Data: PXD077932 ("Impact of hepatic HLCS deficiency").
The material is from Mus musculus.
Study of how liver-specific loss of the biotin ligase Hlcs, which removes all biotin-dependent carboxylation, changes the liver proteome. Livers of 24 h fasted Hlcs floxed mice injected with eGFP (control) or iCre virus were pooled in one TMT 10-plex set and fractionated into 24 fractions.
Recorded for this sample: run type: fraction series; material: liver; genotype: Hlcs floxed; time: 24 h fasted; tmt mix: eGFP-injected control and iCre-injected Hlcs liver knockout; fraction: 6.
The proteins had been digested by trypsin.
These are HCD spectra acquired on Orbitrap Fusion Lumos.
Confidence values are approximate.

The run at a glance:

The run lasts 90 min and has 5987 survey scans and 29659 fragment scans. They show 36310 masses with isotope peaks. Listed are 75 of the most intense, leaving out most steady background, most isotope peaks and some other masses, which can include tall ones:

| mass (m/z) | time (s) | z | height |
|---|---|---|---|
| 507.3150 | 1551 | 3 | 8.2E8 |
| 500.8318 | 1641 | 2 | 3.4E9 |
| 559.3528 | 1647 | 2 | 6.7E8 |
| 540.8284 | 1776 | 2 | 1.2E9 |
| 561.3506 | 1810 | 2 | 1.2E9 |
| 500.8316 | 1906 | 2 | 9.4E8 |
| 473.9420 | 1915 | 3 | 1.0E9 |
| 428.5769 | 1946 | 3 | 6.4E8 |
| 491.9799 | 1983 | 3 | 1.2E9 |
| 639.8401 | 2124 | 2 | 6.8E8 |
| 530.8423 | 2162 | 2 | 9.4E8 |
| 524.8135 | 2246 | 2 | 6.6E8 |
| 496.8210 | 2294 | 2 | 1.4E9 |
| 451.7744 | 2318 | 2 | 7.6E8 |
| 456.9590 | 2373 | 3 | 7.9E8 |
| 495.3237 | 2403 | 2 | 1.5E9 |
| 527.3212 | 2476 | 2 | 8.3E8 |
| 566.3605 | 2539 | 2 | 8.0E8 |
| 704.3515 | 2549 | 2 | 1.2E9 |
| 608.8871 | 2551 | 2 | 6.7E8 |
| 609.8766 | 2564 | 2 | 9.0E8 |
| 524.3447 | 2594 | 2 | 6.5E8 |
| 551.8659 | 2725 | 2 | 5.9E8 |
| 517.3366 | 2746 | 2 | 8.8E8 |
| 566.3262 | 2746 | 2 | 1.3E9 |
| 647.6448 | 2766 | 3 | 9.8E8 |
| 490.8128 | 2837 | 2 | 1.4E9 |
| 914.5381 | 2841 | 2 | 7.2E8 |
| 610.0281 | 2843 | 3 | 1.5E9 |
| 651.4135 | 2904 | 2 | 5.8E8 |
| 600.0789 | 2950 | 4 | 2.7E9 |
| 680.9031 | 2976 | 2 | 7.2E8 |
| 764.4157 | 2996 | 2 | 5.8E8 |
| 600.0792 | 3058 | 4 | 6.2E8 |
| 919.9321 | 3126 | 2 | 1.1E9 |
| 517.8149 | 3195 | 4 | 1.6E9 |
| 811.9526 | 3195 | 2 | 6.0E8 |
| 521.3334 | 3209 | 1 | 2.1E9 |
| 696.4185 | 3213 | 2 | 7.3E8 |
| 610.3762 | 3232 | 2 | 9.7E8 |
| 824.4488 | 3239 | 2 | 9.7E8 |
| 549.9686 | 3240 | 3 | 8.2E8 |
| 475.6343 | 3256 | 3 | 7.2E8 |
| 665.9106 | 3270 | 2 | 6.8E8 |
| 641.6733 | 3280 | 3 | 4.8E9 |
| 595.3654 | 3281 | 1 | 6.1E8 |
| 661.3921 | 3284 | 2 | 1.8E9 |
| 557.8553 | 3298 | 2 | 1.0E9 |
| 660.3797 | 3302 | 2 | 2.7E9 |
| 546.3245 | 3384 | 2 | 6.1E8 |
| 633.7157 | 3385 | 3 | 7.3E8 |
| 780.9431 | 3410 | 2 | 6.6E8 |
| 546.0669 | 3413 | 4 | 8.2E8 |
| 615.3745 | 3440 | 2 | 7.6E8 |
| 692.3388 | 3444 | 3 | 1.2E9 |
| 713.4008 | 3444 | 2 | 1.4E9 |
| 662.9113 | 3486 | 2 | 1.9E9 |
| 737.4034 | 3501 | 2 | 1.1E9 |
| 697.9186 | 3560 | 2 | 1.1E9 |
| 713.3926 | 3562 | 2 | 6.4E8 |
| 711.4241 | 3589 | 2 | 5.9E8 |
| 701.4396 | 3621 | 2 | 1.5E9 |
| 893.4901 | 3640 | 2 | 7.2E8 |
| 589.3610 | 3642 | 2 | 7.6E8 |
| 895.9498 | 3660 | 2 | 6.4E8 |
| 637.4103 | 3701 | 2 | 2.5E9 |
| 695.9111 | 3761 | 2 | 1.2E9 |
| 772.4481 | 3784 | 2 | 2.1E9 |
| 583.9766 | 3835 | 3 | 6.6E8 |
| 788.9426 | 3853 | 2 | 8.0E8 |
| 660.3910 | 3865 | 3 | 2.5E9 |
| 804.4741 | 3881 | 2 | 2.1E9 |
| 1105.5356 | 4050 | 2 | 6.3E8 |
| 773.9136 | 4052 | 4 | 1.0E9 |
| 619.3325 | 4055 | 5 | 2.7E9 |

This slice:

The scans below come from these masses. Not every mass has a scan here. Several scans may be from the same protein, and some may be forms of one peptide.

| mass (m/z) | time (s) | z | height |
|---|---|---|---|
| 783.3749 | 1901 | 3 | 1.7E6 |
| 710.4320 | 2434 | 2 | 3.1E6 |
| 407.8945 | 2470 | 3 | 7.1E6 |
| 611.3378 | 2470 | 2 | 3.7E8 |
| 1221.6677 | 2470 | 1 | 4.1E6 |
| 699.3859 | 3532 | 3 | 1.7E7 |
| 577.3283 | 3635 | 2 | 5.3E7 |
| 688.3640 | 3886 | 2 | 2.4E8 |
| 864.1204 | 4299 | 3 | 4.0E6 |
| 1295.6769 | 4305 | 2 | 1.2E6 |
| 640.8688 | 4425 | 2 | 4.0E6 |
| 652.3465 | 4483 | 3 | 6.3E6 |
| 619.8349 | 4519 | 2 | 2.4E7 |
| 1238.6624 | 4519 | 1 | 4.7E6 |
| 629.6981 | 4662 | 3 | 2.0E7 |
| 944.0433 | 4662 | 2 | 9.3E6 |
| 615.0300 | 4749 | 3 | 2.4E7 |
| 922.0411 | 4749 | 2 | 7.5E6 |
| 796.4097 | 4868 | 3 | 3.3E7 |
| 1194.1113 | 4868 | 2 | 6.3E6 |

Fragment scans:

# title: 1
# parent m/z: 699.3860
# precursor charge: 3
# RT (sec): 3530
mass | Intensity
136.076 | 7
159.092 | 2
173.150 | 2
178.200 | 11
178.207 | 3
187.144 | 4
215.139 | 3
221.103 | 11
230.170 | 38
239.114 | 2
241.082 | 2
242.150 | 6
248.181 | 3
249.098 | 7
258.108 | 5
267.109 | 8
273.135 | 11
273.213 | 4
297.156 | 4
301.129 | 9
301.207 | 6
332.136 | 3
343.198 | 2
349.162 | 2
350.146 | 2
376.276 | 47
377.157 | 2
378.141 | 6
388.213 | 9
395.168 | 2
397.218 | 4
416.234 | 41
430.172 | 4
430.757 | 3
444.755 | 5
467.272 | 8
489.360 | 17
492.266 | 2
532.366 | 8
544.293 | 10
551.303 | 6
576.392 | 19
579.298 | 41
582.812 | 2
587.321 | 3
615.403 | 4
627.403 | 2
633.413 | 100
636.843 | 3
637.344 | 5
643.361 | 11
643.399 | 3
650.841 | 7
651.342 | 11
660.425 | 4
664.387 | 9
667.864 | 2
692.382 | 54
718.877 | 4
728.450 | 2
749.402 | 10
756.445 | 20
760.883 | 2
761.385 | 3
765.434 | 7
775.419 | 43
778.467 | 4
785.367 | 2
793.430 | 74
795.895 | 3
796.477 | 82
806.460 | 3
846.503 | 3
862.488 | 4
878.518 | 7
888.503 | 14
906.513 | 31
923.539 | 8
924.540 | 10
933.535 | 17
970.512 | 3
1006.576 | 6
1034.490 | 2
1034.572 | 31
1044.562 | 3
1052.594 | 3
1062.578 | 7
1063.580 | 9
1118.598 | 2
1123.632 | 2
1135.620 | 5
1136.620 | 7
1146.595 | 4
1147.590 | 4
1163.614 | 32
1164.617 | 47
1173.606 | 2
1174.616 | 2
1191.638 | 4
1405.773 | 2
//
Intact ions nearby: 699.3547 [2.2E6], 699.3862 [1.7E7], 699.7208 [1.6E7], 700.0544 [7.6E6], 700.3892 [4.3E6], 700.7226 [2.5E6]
Interpretation: [+229.1629]-ADYLTLQEHYGSLK[+229.1629], confident, 99%
Peaks accounted for:
376.276: y1
489.360: y2
576.392: y3
633.413: y4
796.477: y5
933.535: y6
467.272: y6^2
1062.578: y7
301.207: b1
416.234: b2
579.298: b3
692.382: b4
793.430: b5
906.513: b6
1034.572: b7
1163.614: b8
650.841: b9^2
760.883: b11^2
615.403: y4-18
778.467: y5-18
1044.562: y7-18
1173.606: y8-17
643.361: y9-18^2
775.419: b5-18
888.503: b6-18
1146.595: b8-17
273.213: a1
551.303: a3
664.387: a4
765.434: a5
878.518: a6
1006.576: a7
1135.620: a8
187.144: internal LT-28
215.139: internal LT
239.114: internal EH-28
242.150: internal LQ
249.098: internal EH-18
258.108: internal QE
267.109: internal EH
273.135: internal HY-28
301.129: internal HY
343.198: internal TLQ
377.157: internal QEH-18
395.168: internal QEH
430.172: internal EHY
136.076: immonium Y
230.170: tag ion
761.385: b11^2+i
1063.580: y7+i
1147.590: b8-17+i
1174.616: y8-17+i

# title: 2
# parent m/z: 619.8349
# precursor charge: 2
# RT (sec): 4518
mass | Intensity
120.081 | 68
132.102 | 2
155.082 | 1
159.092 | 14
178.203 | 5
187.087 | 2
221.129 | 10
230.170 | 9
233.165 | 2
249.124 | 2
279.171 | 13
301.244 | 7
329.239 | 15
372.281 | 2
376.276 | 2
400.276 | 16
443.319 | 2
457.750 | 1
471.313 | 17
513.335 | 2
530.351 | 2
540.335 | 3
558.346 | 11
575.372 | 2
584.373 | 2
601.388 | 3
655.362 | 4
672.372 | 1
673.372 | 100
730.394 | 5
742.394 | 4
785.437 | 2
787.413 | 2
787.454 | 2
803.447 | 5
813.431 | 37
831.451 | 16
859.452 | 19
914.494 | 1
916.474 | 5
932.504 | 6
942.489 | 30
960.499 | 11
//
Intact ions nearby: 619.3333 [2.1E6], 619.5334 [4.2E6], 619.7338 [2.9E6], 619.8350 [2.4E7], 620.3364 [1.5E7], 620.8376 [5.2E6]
Interpretation: [+229.1629]-VAASDWTFL, confident, 99%
Peaks accounted for:
132.102: y1
279.171: y2
329.239: b1
400.276: b2
471.313: b3
558.346: b4
673.372: b5
859.452: b6
960.499: b7
540.335: b4-18
655.362: b5-18
942.489: b7-18
301.244: a1
372.281: a2
443.319: a3
530.351: a4
932.504: a7
221.129: internal TF-28
249.124: internal TF
120.081: immonium F
159.092: immonium W
230.170: tag ion

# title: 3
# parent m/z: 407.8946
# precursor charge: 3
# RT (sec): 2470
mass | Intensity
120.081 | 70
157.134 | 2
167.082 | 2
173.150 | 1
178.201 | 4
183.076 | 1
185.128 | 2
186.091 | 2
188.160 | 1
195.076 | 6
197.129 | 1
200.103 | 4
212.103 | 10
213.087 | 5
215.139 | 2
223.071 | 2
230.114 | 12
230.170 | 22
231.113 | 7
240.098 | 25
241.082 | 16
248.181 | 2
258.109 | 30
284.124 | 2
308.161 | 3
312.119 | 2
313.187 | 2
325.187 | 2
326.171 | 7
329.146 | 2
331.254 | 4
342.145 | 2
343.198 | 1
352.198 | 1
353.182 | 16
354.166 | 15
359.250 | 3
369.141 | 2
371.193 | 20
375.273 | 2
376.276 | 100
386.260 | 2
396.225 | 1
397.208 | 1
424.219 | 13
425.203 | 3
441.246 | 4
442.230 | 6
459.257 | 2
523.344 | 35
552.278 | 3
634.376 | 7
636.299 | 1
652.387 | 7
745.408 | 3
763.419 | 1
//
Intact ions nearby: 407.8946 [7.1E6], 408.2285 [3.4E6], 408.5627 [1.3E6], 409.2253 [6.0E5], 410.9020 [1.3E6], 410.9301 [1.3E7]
Interpretation: QEIAQEFK[+229.1629], confident, 99%
Peaks accounted for:
376.276: y1
523.344: y2
652.387: y3
258.109: b2
371.193: b3
442.230: b4
359.250: y1-17
634.376: y3-18
763.419: y4-17
240.098: b2-18
241.082: b2-17
353.182: b3-18
354.166: b3-17
424.219: b4-18
425.203: b4-17
552.278: b5-18
230.114: a2
343.198: a3
157.134: internal IA-28
185.128: internal IA
200.103: internal AQ
313.187: internal IAQ
329.146: internal AQE
120.081: immonium F
230.170: tag ion

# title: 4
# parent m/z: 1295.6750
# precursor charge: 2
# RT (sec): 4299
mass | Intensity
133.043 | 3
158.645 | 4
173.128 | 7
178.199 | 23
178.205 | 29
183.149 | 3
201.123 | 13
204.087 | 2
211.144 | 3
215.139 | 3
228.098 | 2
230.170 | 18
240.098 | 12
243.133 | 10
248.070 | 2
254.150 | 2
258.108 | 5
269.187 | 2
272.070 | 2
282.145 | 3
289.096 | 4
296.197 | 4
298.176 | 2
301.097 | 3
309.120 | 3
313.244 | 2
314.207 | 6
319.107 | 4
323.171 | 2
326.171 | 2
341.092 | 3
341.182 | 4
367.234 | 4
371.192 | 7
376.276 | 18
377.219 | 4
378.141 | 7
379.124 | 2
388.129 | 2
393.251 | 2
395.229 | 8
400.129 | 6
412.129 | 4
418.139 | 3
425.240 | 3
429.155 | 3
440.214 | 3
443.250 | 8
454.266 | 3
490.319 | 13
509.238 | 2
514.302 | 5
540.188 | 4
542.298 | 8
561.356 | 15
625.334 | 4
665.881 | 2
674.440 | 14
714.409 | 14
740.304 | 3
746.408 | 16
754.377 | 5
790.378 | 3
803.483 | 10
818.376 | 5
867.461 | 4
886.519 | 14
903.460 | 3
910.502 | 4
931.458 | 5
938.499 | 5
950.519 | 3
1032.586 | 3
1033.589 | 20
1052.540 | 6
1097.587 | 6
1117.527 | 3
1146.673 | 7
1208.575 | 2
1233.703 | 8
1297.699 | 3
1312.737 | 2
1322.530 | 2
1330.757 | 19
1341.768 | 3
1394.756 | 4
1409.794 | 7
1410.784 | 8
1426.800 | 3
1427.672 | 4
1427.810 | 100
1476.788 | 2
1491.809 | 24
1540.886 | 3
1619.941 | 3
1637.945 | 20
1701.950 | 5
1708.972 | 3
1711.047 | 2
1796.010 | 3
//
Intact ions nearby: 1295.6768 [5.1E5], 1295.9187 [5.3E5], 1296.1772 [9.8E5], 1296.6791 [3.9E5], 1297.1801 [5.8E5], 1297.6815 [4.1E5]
Interpretation: SLIEQC[+57.0215]SAPLPPSIFM[+15.9949]ELANK[+229.1629], confident, 99%
Peaks accounted for:
376.276: y1
490.319: y2
561.356: y3
674.440: y4
803.483: y5
950.519: y6
1097.587: y7
1297.699: y9
1394.756: y10
1491.809: y11
746.408: y11^2
1701.950: y13
201.123: b2
314.207: b3
443.250: b4
818.376: b7
886.519: y6-64
1033.589: y7-64
1146.673: y8-64
1233.703: y9-64
1330.757: y10-64
1427.810: y11-64
714.409: y11-64^2
1540.886: y12-64
1637.945: y13-64
1796.010: y15-64
296.197: b3-18
425.240: b4-18
173.128: a2
790.378: a7
282.145: internal PPS
298.176: internal PSI
301.097: internal C[+57.0215]SA-18
319.107: internal C[+57.0215]SA
371.192: internal IEQ
395.229: internal LPPS
400.129: internal EQC[+57.0215]-18
418.139: internal EQC[+57.0215]
542.298: internal PPSIF
133.043: immonium C(cam)
230.170: tag ion

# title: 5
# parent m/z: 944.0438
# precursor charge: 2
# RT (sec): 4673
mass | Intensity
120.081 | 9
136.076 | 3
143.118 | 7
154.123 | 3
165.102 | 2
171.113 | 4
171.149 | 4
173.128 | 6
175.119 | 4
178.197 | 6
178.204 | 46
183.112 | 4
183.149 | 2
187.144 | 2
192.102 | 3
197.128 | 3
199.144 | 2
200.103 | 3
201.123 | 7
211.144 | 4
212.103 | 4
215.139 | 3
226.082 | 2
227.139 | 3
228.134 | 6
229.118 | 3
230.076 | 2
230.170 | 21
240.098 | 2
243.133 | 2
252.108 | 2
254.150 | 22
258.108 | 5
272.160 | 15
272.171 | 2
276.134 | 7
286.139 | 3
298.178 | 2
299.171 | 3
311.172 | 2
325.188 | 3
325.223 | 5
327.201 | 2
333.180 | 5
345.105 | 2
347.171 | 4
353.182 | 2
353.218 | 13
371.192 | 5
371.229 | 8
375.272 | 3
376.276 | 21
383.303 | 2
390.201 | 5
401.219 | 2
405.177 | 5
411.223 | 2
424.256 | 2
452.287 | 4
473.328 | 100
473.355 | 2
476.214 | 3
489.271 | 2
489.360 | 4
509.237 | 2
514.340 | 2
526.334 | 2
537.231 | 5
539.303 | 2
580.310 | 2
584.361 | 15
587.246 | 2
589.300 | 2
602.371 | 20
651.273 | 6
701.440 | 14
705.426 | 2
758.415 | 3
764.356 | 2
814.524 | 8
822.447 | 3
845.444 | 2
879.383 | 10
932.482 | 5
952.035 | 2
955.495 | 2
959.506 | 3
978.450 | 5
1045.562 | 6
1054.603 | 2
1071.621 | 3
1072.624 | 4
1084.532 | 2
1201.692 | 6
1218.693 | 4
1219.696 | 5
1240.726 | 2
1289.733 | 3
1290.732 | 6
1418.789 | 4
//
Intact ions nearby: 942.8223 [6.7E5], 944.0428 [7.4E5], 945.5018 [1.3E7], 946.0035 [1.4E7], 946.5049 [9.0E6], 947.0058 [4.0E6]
Interpretation: GLTVVQAFQELVEPK[+229.1629], confident, 99%
Peaks accounted for:
376.276: y1
473.328: y2
602.371: y3
701.440: y4
814.524: y5
1071.621: y7
1218.693: y8
1289.733: y9
171.113: b2
272.160: b3
371.229: b4
584.361: y3-18
1054.603: y7-17
254.150: b3-18
353.218: b4-18
452.287: b5-18
143.118: a2
171.149: internal VV-28
173.128: internal TV-28
183.112: internal TV-18
187.144: internal LT-28
197.128: internal LT-18
199.144: internal VV
200.103: internal QA
201.123: internal TV
215.139: internal LT
228.134: internal VQ
229.118: internal VE
240.098: internal QE-18
243.133: internal EL
258.108: internal QE
276.134: internal FQ
299.171: internal VQA
327.201: internal VVQ
347.171: internal QAF
353.182: internal QEL-18
371.192: internal QEL
405.177: internal FQE
476.214: internal AFQE
120.081: immonium F
230.170: tag ion
1072.624: y7+i
1219.696: y8+i

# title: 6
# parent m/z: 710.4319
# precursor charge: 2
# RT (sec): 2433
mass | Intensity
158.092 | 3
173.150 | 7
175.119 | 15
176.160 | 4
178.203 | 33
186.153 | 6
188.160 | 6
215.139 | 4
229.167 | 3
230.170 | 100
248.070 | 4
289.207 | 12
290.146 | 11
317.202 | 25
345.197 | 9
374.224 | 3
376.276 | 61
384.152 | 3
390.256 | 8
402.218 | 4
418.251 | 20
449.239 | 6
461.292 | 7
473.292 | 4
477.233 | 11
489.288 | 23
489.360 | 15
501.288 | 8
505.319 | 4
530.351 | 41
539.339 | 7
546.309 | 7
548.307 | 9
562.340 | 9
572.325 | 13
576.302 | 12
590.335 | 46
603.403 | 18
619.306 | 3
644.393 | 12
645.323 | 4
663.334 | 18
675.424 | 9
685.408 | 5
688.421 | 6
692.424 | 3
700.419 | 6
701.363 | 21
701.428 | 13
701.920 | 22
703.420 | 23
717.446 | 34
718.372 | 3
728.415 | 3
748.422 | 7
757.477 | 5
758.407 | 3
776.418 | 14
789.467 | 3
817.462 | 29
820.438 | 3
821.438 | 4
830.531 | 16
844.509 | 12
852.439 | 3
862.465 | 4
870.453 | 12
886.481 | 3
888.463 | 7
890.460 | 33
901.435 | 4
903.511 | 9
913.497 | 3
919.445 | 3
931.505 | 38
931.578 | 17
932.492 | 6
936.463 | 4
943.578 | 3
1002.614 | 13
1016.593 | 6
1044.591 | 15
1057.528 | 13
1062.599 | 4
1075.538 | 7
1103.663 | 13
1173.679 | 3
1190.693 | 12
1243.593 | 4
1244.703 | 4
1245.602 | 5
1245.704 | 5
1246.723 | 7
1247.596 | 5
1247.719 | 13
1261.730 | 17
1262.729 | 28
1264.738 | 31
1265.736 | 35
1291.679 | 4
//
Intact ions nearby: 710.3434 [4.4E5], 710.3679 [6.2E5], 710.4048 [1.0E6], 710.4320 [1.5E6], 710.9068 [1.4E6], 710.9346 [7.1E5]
Interpretation: [+229.1629]-STATINNIK[+229.1629], confident, 99%
Peaks accounted for:
376.276: y1
489.360: y2
603.403: y3
717.446: y4
830.531: y5
931.578: y6
1002.614: y7
1103.663: y8
317.202: b1
418.251: b2
489.288: b3
590.335: b4
703.420: b5
817.462: b6
931.505: b7
1044.591: b8
700.419: y4-17
572.325: b4-18
685.408: b5-18
913.497: b7-18
289.207: a1
390.256: a2
461.292: a3
562.340: a4
675.424: a5
789.467: a6
903.511: a7
1016.593: a8
701.428: p-18^2
701.920: p-17^2
230.170: tag ion

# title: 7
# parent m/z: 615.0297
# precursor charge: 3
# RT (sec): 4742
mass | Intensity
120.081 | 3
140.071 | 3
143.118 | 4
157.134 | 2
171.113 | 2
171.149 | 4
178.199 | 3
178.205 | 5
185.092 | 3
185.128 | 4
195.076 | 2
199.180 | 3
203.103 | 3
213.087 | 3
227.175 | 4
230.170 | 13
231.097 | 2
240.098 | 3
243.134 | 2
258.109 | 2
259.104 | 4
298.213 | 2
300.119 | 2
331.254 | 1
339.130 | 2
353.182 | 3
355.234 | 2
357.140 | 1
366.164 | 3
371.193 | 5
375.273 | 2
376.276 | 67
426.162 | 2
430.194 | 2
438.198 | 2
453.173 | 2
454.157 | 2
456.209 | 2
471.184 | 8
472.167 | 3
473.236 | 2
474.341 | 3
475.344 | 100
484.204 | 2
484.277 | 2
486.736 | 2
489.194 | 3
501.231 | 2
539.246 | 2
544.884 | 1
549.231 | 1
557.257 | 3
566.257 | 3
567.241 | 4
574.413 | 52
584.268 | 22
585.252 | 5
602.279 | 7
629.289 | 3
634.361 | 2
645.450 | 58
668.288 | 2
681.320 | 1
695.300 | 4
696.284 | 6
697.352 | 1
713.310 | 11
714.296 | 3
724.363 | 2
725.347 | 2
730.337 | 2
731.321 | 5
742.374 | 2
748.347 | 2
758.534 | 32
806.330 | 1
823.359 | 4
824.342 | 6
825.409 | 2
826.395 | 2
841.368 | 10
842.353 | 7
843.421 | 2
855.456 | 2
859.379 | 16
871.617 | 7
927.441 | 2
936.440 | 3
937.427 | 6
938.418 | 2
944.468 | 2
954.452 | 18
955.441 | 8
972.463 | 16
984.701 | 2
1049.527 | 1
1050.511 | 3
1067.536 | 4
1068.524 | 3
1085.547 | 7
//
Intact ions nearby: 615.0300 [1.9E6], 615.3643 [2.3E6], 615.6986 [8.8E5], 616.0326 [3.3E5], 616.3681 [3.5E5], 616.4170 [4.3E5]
Interpretation: ETSGNLEQLLLAVVK[+229.1629], confident, 99%
Peaks accounted for:
376.276: y1
475.344: y2
574.413: y3
645.450: y4
758.534: y5
871.617: y6
984.701: y7
231.097: b2
489.194: b5
602.279: b6
731.321: b7
859.379: b8
972.463: b9
1085.547: b10
213.087: b2-18
300.119: b3-18
357.140: b4-18
471.184: b5-18
472.167: b5-17
584.268: b6-18
585.252: b6-17
713.310: b7-18
714.296: b7-17
841.368: b8-18
842.353: b8-17
954.452: b9-18
955.441: b9-17
1067.536: b10-18
1068.524: b10-17
203.103: a2
944.468: a9
143.118: internal AV-28
157.134: internal LA-28
171.113: internal AV
185.128: internal LA
199.180: internal LL-28
227.175: internal LL
240.098: internal EQ-18
243.134: internal LE
258.109: internal EQ
259.104: internal SGN
298.213: internal LLA
353.182: internal LEQ-18
355.234: internal QLL
371.193: internal LEQ
484.277: internal LEQL
230.170: tag ion

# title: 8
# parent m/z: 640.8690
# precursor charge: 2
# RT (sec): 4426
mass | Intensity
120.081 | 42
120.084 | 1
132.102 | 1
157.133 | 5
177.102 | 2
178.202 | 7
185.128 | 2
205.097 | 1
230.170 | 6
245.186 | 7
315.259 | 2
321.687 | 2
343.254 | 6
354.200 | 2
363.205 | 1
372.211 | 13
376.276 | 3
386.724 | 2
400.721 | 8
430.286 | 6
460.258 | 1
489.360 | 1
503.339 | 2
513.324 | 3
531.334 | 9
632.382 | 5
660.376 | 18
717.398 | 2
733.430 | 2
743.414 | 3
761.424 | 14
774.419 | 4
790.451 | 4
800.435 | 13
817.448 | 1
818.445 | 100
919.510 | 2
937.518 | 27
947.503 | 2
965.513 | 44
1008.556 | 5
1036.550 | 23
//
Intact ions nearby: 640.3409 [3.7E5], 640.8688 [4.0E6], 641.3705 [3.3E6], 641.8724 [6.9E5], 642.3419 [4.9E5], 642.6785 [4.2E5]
Interpretation: [+229.1629]-LSTETGFALL, confident, 99%
Peaks accounted for:
132.102: y1
245.186: y2
343.254: b1
430.286: b2
531.334: b3
660.376: b4
761.424: b5
818.445: b6
965.513: b7
1036.550: b8
513.324: b3-18
743.414: b5-18
800.435: b6-18
947.503: b7-18
315.259: a1
503.339: a3
632.382: a4
733.430: a5
790.451: a6
937.518: a7
1008.556: a8
157.133: internal AL-28
177.102: internal GF-28
185.128: internal AL
205.097: internal GF
120.081: immonium F
230.170: tag ion

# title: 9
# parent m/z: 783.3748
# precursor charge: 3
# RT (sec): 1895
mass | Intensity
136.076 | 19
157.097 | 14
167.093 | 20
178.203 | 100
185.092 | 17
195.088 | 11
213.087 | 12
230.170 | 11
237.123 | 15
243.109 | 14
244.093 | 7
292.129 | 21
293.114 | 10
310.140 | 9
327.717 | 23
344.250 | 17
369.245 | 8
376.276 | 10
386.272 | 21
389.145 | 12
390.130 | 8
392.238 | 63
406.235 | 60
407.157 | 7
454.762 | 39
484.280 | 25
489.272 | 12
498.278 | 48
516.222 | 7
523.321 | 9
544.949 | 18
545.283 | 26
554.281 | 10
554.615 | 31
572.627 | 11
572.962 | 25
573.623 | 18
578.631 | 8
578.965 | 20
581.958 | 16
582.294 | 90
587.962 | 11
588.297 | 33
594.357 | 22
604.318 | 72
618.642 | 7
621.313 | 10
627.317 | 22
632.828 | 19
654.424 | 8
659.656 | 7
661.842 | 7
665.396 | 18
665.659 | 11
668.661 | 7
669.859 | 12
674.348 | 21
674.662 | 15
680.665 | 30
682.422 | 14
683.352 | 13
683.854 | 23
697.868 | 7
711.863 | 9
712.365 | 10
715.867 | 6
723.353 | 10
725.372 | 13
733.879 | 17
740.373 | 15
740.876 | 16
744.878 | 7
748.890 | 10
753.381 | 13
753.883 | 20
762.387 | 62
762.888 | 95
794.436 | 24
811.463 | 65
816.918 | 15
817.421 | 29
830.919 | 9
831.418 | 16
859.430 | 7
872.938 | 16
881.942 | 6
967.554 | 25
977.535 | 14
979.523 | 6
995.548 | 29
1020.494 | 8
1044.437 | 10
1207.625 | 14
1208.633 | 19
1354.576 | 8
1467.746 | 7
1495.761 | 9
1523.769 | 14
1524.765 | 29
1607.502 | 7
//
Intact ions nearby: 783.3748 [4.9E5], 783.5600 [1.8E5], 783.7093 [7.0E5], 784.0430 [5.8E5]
Interpretation: [+229.1629]-RPGAAEPSPDGTTGHTYNQY, confident, 99%
Peaks accounted for:
310.140: y2
386.272: b1
682.422: b5
811.463: b6
406.235: b6^2
454.762: b7^2
995.548: b8
498.278: b8^2
1207.625: b10
604.318: b10^2
632.828: b11^2
683.352: b12^2
733.879: b13^2
1523.769: b14
762.387: b14^2
830.919: b15^2
292.129: y2-18
293.114: y2-17
407.157: y3-17
523.321: b3-17
594.357: b4-17
665.396: b5-17
794.436: b6-17
977.535: b8-18
489.272: b8-18^2
674.348: b12-18^2
753.381: b14-18^2
654.424: a5
967.554: a8
516.222: internal HTYN
136.076: immonium Y
230.170: tag ion
753.883: b14-18^2+i
762.888: b14^2+i
831.418: b15^2+i
1208.633: b10+i

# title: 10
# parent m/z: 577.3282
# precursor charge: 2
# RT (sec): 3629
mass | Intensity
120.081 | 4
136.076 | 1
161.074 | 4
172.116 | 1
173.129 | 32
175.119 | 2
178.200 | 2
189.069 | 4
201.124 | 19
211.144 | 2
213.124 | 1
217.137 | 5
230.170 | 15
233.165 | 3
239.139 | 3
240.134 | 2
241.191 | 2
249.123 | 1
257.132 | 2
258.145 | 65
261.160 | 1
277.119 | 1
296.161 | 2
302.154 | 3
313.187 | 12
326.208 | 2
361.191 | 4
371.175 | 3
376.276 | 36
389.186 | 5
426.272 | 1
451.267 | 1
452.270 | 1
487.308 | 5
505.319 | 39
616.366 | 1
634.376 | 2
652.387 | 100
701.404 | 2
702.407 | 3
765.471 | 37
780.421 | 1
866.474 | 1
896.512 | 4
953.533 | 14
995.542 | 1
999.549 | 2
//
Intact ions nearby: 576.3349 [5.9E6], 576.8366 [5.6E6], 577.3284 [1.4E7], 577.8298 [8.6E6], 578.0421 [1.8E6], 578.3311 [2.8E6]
Interpretation: SLGMIFEK[+229.1629], confident, 99%
Peaks accounted for:
376.276: y1
505.319: y2
652.387: y3
765.471: y4
896.512: y5
953.533: y6
201.124: b2
258.145: b3
389.186: b4
487.308: y2-18
634.376: y3-18
240.134: b3-18
371.175: b4-18
173.129: a2
361.191: a4
161.074: internal GM-28
189.069: internal GM
233.165: internal IF-28
249.123: internal FE-28
261.160: internal IF
277.119: internal FE
302.154: internal LGM
120.081: immonium F
230.170: tag ion

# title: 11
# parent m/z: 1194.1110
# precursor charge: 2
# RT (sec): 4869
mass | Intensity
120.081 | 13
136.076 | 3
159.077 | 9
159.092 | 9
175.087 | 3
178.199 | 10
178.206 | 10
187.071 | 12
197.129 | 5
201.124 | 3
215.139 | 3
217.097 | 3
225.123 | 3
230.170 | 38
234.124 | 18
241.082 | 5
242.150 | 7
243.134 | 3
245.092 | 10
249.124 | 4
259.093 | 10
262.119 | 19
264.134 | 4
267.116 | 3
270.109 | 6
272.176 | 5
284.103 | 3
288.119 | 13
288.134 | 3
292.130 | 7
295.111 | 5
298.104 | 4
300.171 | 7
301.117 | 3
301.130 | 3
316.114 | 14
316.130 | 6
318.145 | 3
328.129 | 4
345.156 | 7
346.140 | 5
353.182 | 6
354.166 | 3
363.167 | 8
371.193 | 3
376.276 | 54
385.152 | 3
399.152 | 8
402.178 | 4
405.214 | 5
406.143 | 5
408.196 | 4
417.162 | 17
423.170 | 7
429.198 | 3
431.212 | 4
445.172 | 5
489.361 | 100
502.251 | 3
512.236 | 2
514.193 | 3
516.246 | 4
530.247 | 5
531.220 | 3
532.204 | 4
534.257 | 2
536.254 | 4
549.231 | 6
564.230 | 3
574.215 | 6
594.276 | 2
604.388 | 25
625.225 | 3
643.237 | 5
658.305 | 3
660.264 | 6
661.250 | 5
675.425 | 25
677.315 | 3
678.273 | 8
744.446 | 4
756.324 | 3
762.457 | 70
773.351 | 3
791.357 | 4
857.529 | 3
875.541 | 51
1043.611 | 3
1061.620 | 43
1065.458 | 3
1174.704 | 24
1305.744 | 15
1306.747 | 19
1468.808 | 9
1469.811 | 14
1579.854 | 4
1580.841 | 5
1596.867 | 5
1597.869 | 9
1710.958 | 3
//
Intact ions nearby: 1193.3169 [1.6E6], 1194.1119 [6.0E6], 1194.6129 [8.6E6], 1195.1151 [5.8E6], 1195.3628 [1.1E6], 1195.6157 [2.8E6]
Interpretation: NFTGEEIQYMLWLSADLK[+229.1629], confident, 99%
Peaks accounted for:
376.276: y1
489.361: y2
604.388: y3
675.425: y4
762.457: y5
875.541: y6
1061.620: y7
1174.704: y8
1305.744: y9
1468.808: y10
1596.867: y11
262.119: b2
363.167: b3
549.231: b5
678.273: b6
791.357: b7
744.446: y5-18
857.529: y6-18
1043.611: y7-18
1579.854: y11-17
245.092: b2-17
345.156: b3-18
346.140: b3-17
402.178: b4-18
531.220: b5-18
532.204: b5-17
660.264: b6-18
661.250: b6-17
773.351: b7-18
1065.458: b9-17
234.124: a2
159.077: internal TG
187.071: internal GE
201.124: internal LS
215.139: internal EI-28
225.123: internal EI-18
241.082: internal EE-18
242.150: internal IQ
243.134: internal EI
249.124: internal FT
259.093: internal EE
264.134: internal QY-28
267.116: internal YM-28
270.109: internal TGE-18
272.176: internal LW-28
288.119: internal TGE
292.130: internal QY
295.111: internal YM
298.104: internal GEE-18
300.171: internal LW
316.114: internal GEE
353.182: internal EIQ-18
371.193: internal EIQ
405.214: internal IQY
408.196: internal YML
417.162: internal TGEE
423.170: internal QYM
429.198: internal GEEI
431.212: internal MLW
534.257: internal EIQY
536.254: internal IQYM
594.276: internal YMLW
120.081: immonium F
136.076: immonium Y
159.092: immonium W
230.170: tag ion
1306.747: y9+i
1469.811: y10+i
1597.869: y11+i

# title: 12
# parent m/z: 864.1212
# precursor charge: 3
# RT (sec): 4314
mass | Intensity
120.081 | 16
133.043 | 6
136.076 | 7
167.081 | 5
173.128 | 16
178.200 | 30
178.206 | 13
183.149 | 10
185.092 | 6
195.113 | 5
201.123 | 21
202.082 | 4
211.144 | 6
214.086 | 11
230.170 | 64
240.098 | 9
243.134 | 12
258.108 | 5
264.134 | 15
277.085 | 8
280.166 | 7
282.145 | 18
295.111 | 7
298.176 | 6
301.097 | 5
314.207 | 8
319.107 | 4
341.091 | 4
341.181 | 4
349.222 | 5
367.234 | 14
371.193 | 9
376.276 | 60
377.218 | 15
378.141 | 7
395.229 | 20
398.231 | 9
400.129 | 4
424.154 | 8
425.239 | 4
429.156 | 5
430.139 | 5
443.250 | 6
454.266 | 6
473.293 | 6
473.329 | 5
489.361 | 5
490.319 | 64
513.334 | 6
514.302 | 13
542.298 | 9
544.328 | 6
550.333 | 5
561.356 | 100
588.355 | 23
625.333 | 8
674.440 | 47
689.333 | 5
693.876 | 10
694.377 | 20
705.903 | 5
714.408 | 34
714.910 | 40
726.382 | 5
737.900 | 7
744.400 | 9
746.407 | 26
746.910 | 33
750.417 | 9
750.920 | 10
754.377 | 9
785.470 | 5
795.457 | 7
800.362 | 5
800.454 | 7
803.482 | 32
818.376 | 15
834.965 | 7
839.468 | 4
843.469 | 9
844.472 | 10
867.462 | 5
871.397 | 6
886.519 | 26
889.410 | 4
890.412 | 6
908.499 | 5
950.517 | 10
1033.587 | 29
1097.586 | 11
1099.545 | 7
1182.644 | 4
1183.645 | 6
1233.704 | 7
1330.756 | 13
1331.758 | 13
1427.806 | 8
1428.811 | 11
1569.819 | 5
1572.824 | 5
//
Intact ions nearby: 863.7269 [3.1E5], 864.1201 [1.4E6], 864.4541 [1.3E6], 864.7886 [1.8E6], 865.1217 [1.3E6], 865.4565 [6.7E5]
Same neutral mass as scan 4, in a different charge state and at about the same time. Shared peaks include that scan's y1, y2, y3, y4, y5, y6, y7 and y11^2.
Interpretation: SLIEQC[+57.0215]SAPLPPSIFM[+15.9949]ELANK[+229.1629], confident, 99%
Peaks accounted for:
376.276: y1
490.319: y2
561.356: y3
674.440: y4
803.482: y5
950.517: y6
1097.586: y7
746.407: y11^2
201.123: b2
314.207: b3
443.250: b4
818.376: b7
889.410: b8
1099.545: b10
473.293: y2-17
544.328: y3-17
785.470: y5-18
886.519: y6-64
1033.587: y7-64
1233.704: y9-64
1330.756: y10-64
1427.806: y11-64
714.408: y11-64^2
737.900: y11-17^2
425.239: b4-18
800.362: b7-18
871.397: b8-18
173.128: a2
264.134: internal PPS-18
280.166: internal PSI-18
282.145: internal PPS
298.176: internal PSI
301.097: internal C[+57.0215]SA-18
319.107: internal C[+57.0215]SA
371.193: internal IEQ
395.229: internal LPPS
424.154: internal FM[+15.9949]E
542.298: internal PPSIF
689.333: internal PPSIFM[+15.9949]
120.081: immonium F
133.043: immonium C(cam)
230.170: tag ion
714.910: y11-64^2+i
746.910: y11^2+i
1331.758: y10-64+i
1428.811: y11-64+i

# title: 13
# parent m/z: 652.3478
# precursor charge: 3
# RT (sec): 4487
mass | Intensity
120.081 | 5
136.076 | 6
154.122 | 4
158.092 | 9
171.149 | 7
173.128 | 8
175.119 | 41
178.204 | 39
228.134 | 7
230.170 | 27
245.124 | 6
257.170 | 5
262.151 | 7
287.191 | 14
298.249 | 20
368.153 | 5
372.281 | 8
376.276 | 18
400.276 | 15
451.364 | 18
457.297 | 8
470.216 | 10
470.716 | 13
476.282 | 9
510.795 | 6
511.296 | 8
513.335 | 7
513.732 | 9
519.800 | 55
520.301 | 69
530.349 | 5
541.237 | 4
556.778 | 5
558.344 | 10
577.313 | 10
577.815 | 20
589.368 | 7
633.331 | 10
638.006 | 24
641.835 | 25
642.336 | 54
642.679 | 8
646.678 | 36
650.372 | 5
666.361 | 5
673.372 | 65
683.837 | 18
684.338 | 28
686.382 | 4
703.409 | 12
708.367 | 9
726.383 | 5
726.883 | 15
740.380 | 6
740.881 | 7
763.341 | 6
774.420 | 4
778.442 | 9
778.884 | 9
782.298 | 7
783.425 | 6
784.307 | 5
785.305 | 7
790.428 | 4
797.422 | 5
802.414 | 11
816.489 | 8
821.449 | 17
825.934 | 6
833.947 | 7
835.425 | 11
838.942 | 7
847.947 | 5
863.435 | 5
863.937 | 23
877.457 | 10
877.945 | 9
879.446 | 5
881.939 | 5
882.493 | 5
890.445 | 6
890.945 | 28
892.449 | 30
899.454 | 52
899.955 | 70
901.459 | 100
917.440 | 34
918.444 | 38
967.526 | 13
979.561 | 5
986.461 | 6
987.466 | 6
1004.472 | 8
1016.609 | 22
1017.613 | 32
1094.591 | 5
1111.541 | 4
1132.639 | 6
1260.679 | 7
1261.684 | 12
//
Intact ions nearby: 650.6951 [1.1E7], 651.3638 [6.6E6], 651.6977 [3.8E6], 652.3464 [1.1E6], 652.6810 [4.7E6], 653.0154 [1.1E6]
Interpretation: unidentified

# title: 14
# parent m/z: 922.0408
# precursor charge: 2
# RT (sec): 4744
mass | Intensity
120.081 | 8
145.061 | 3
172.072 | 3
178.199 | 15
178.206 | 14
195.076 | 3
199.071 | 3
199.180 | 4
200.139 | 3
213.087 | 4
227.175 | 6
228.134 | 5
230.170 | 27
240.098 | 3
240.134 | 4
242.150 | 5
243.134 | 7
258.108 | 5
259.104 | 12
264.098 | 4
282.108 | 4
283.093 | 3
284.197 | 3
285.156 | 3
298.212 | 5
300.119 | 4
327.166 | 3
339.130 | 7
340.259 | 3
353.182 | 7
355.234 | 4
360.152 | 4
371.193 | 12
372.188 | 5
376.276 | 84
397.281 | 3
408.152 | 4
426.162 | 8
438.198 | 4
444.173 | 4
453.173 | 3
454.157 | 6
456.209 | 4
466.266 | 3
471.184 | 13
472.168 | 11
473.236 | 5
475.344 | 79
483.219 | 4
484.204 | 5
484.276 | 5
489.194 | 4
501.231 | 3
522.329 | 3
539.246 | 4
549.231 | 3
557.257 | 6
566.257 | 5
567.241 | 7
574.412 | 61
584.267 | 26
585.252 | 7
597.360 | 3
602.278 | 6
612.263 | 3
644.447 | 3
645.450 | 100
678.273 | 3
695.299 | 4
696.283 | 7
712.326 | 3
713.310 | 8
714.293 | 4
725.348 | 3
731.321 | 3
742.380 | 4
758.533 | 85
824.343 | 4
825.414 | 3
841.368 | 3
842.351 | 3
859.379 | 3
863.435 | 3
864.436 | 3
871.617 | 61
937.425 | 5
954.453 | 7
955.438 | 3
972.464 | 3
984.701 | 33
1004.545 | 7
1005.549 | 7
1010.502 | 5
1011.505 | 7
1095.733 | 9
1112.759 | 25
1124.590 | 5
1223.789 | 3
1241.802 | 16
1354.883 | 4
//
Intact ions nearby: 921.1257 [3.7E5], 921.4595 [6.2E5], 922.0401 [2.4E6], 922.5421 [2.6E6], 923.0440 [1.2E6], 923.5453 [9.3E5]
Same neutral mass as scan 7, in a different charge state and at about the same time. Shared peaks include scan 7's b9, y1, y2, y3, y4, y5, y6 and y7.
Interpretation: ETSGNLEQLLLAVVK[+229.1629], confident, 99%
Peaks accounted for:
376.276: y1
475.344: y2
574.412: y3
645.450: y4
758.533: y5
871.617: y6
984.701: y7
1112.759: y8
1241.802: y9
1354.883: y10
489.194: b5
602.278: b6
731.321: b7
859.379: b8
972.464: b9
1095.733: y8-17
1223.789: y9-18
213.087: b2-18
300.119: b3-18
471.184: b5-18
472.168: b5-17
584.267: b6-18
585.252: b6-17
713.310: b7-18
714.293: b7-17
841.368: b8-18
842.351: b8-17
954.453: b9-18
955.438: b9-17
145.061: internal SG
172.072: internal GN
199.180: internal LL-28
200.139: internal NL-28
227.175: internal LL
228.134: internal NL
240.098: internal EQ-18
242.150: internal QL
243.134: internal LE
258.108: internal EQ
259.104: internal SGN
284.197: internal LAV
285.156: internal GNL
298.212: internal LLA
340.259: internal LLL
353.182: internal LEQ-18
355.234: internal QLL
360.152: internal TSGN
371.193: internal LEQ
372.188: internal SGNL
397.281: internal LLAV
484.276: internal LEQL
230.170: tag ion

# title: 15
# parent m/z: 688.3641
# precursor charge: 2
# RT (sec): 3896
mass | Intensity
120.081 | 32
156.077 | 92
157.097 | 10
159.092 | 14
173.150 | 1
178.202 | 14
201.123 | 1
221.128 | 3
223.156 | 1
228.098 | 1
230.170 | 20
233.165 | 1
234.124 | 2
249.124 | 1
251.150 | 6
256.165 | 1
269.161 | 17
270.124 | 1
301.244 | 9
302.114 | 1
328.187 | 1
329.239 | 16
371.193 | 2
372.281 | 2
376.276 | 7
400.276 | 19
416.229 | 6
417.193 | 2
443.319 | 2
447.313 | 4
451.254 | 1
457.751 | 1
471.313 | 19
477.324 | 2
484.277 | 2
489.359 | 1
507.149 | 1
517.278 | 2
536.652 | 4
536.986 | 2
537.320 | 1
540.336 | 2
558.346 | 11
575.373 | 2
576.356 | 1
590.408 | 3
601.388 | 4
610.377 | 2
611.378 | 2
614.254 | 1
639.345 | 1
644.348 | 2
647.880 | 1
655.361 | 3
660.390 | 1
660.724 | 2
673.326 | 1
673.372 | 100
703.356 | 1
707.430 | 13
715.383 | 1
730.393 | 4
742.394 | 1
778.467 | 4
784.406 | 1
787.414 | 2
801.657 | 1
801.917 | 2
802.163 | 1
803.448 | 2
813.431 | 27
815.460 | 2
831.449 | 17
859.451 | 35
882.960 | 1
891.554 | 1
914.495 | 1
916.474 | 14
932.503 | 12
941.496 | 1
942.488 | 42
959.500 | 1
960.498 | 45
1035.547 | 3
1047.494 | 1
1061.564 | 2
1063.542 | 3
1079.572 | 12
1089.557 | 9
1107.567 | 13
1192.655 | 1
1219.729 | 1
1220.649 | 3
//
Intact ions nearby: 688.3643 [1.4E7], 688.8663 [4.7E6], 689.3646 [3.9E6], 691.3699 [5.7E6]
Against scan 2, this peptide measures about 137.06 Da heavier. Recurring here: scan 2's b1, b2, b3, b4, b5, b6 and b7. Moved by the same mass: that scan's y1 to 269.161 (y2 here), y2 to 416.229 (y3 here).
Interpretation: [+229.1629]-VAASDWTFLH, confident, 99%
Peaks accounted for:
156.077: y1
269.161: y2
416.229: y3
517.278: y4
703.356: y5
1047.494: y9
329.239: b1
400.276: b2
471.313: b3
558.346: b4
673.372: b5
859.451: b6
960.498: b7
1107.567: b8
1220.649: b9
251.150: y2-18
540.336: b4-18
655.361: b5-18
942.488: b7-18
1089.557: b8-18
301.244: a1
372.281: a2
443.319: a3
932.503: a7
1079.572: a8
1192.655: a9
221.128: internal TF-28
249.124: internal TF
302.114: internal DW
120.081: immonium F
159.092: immonium W
230.170: tag ion

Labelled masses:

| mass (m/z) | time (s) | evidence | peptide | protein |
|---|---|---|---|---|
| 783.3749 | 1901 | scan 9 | [+229.1629]-RPGAAEPSPDGTTGHTYNQY | Fn1 |
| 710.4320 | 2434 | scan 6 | [+229.1629]-STATINNIK[+229.1629] | Fn1 |
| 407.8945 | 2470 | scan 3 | QEIAQEFK[+229.1629] | Anxa5 |
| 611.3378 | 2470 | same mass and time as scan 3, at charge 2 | QEIAQEFK[+229.1629] | Anxa5 |
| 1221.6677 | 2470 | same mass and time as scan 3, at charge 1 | QEIAQEFK[+229.1629] | Anxa5 |
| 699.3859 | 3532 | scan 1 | [+229.1629]-ADYLTLQEHYGSLK[+229.1629] | Otc |
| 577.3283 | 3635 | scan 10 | SLGMIFEK[+229.1629] | Otc |
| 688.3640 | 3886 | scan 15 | [+229.1629]-VAASDWTFLH | Otc |
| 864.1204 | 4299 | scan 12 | SLIEQC[+57.0215]SAPLPPSIFM[+15.9949]ELANK[+229.1629] | Fdps |
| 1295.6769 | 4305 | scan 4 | SLIEQC[+57.0215]SAPLPPSIFM[+15.9949]ELANK[+229.1629] | Fdps |
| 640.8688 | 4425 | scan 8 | [+229.1629]-LSTETGFALL | Otc |
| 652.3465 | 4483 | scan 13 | unassigned | - |
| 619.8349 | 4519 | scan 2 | [+229.1629]-VAASDWTFL | Otc |
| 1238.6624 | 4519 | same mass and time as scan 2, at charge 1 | [+229.1629]-VAASDWTFL | Otc |
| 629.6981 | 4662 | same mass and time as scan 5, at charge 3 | GLTVVQAFQELVEPK[+229.1629] | Fdps |
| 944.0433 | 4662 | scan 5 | GLTVVQAFQELVEPK[+229.1629] | Fdps |
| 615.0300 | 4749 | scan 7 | ETSGNLEQLLLAVVK[+229.1629] | Anxa5 |
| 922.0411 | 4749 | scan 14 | ETSGNLEQLLLAVVK[+229.1629] | Anxa5 |
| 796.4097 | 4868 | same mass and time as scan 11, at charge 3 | NFTGEEIQYMLWLSADLK[+229.1629] | Otc |
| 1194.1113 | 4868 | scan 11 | NFTGEEIQYMLWLSADLK[+229.1629] | Otc |

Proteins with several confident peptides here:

- Scans 1, 2, 8, 10, 11 and 15: 6 peptides of Ornithine transcarbamylase, mitochondrial (Otc, P11725). These scans cover residues 47-64, 81-88, 95-104, 174-187 and 293-302 of its 354 residues.
- Scans 3, 7 and 14: 2 peptides of Annexin A5 (Anxa5, P48036). These scans cover residues 49-56 and 226-240 of its 319 residues.
- Scans 4, 5 and 12: 2 peptides of Farnesyl pyrophosphate synthase (Fdps, Q920E5). These scans cover residues 61-75 and 327-347 of its 353 residues.
- Scans 6 and 9: 2 peptides of Fibronectin (Fn1, P11276). These scans cover residues 1591-1599 and 2425-2444 of its 2477 residues.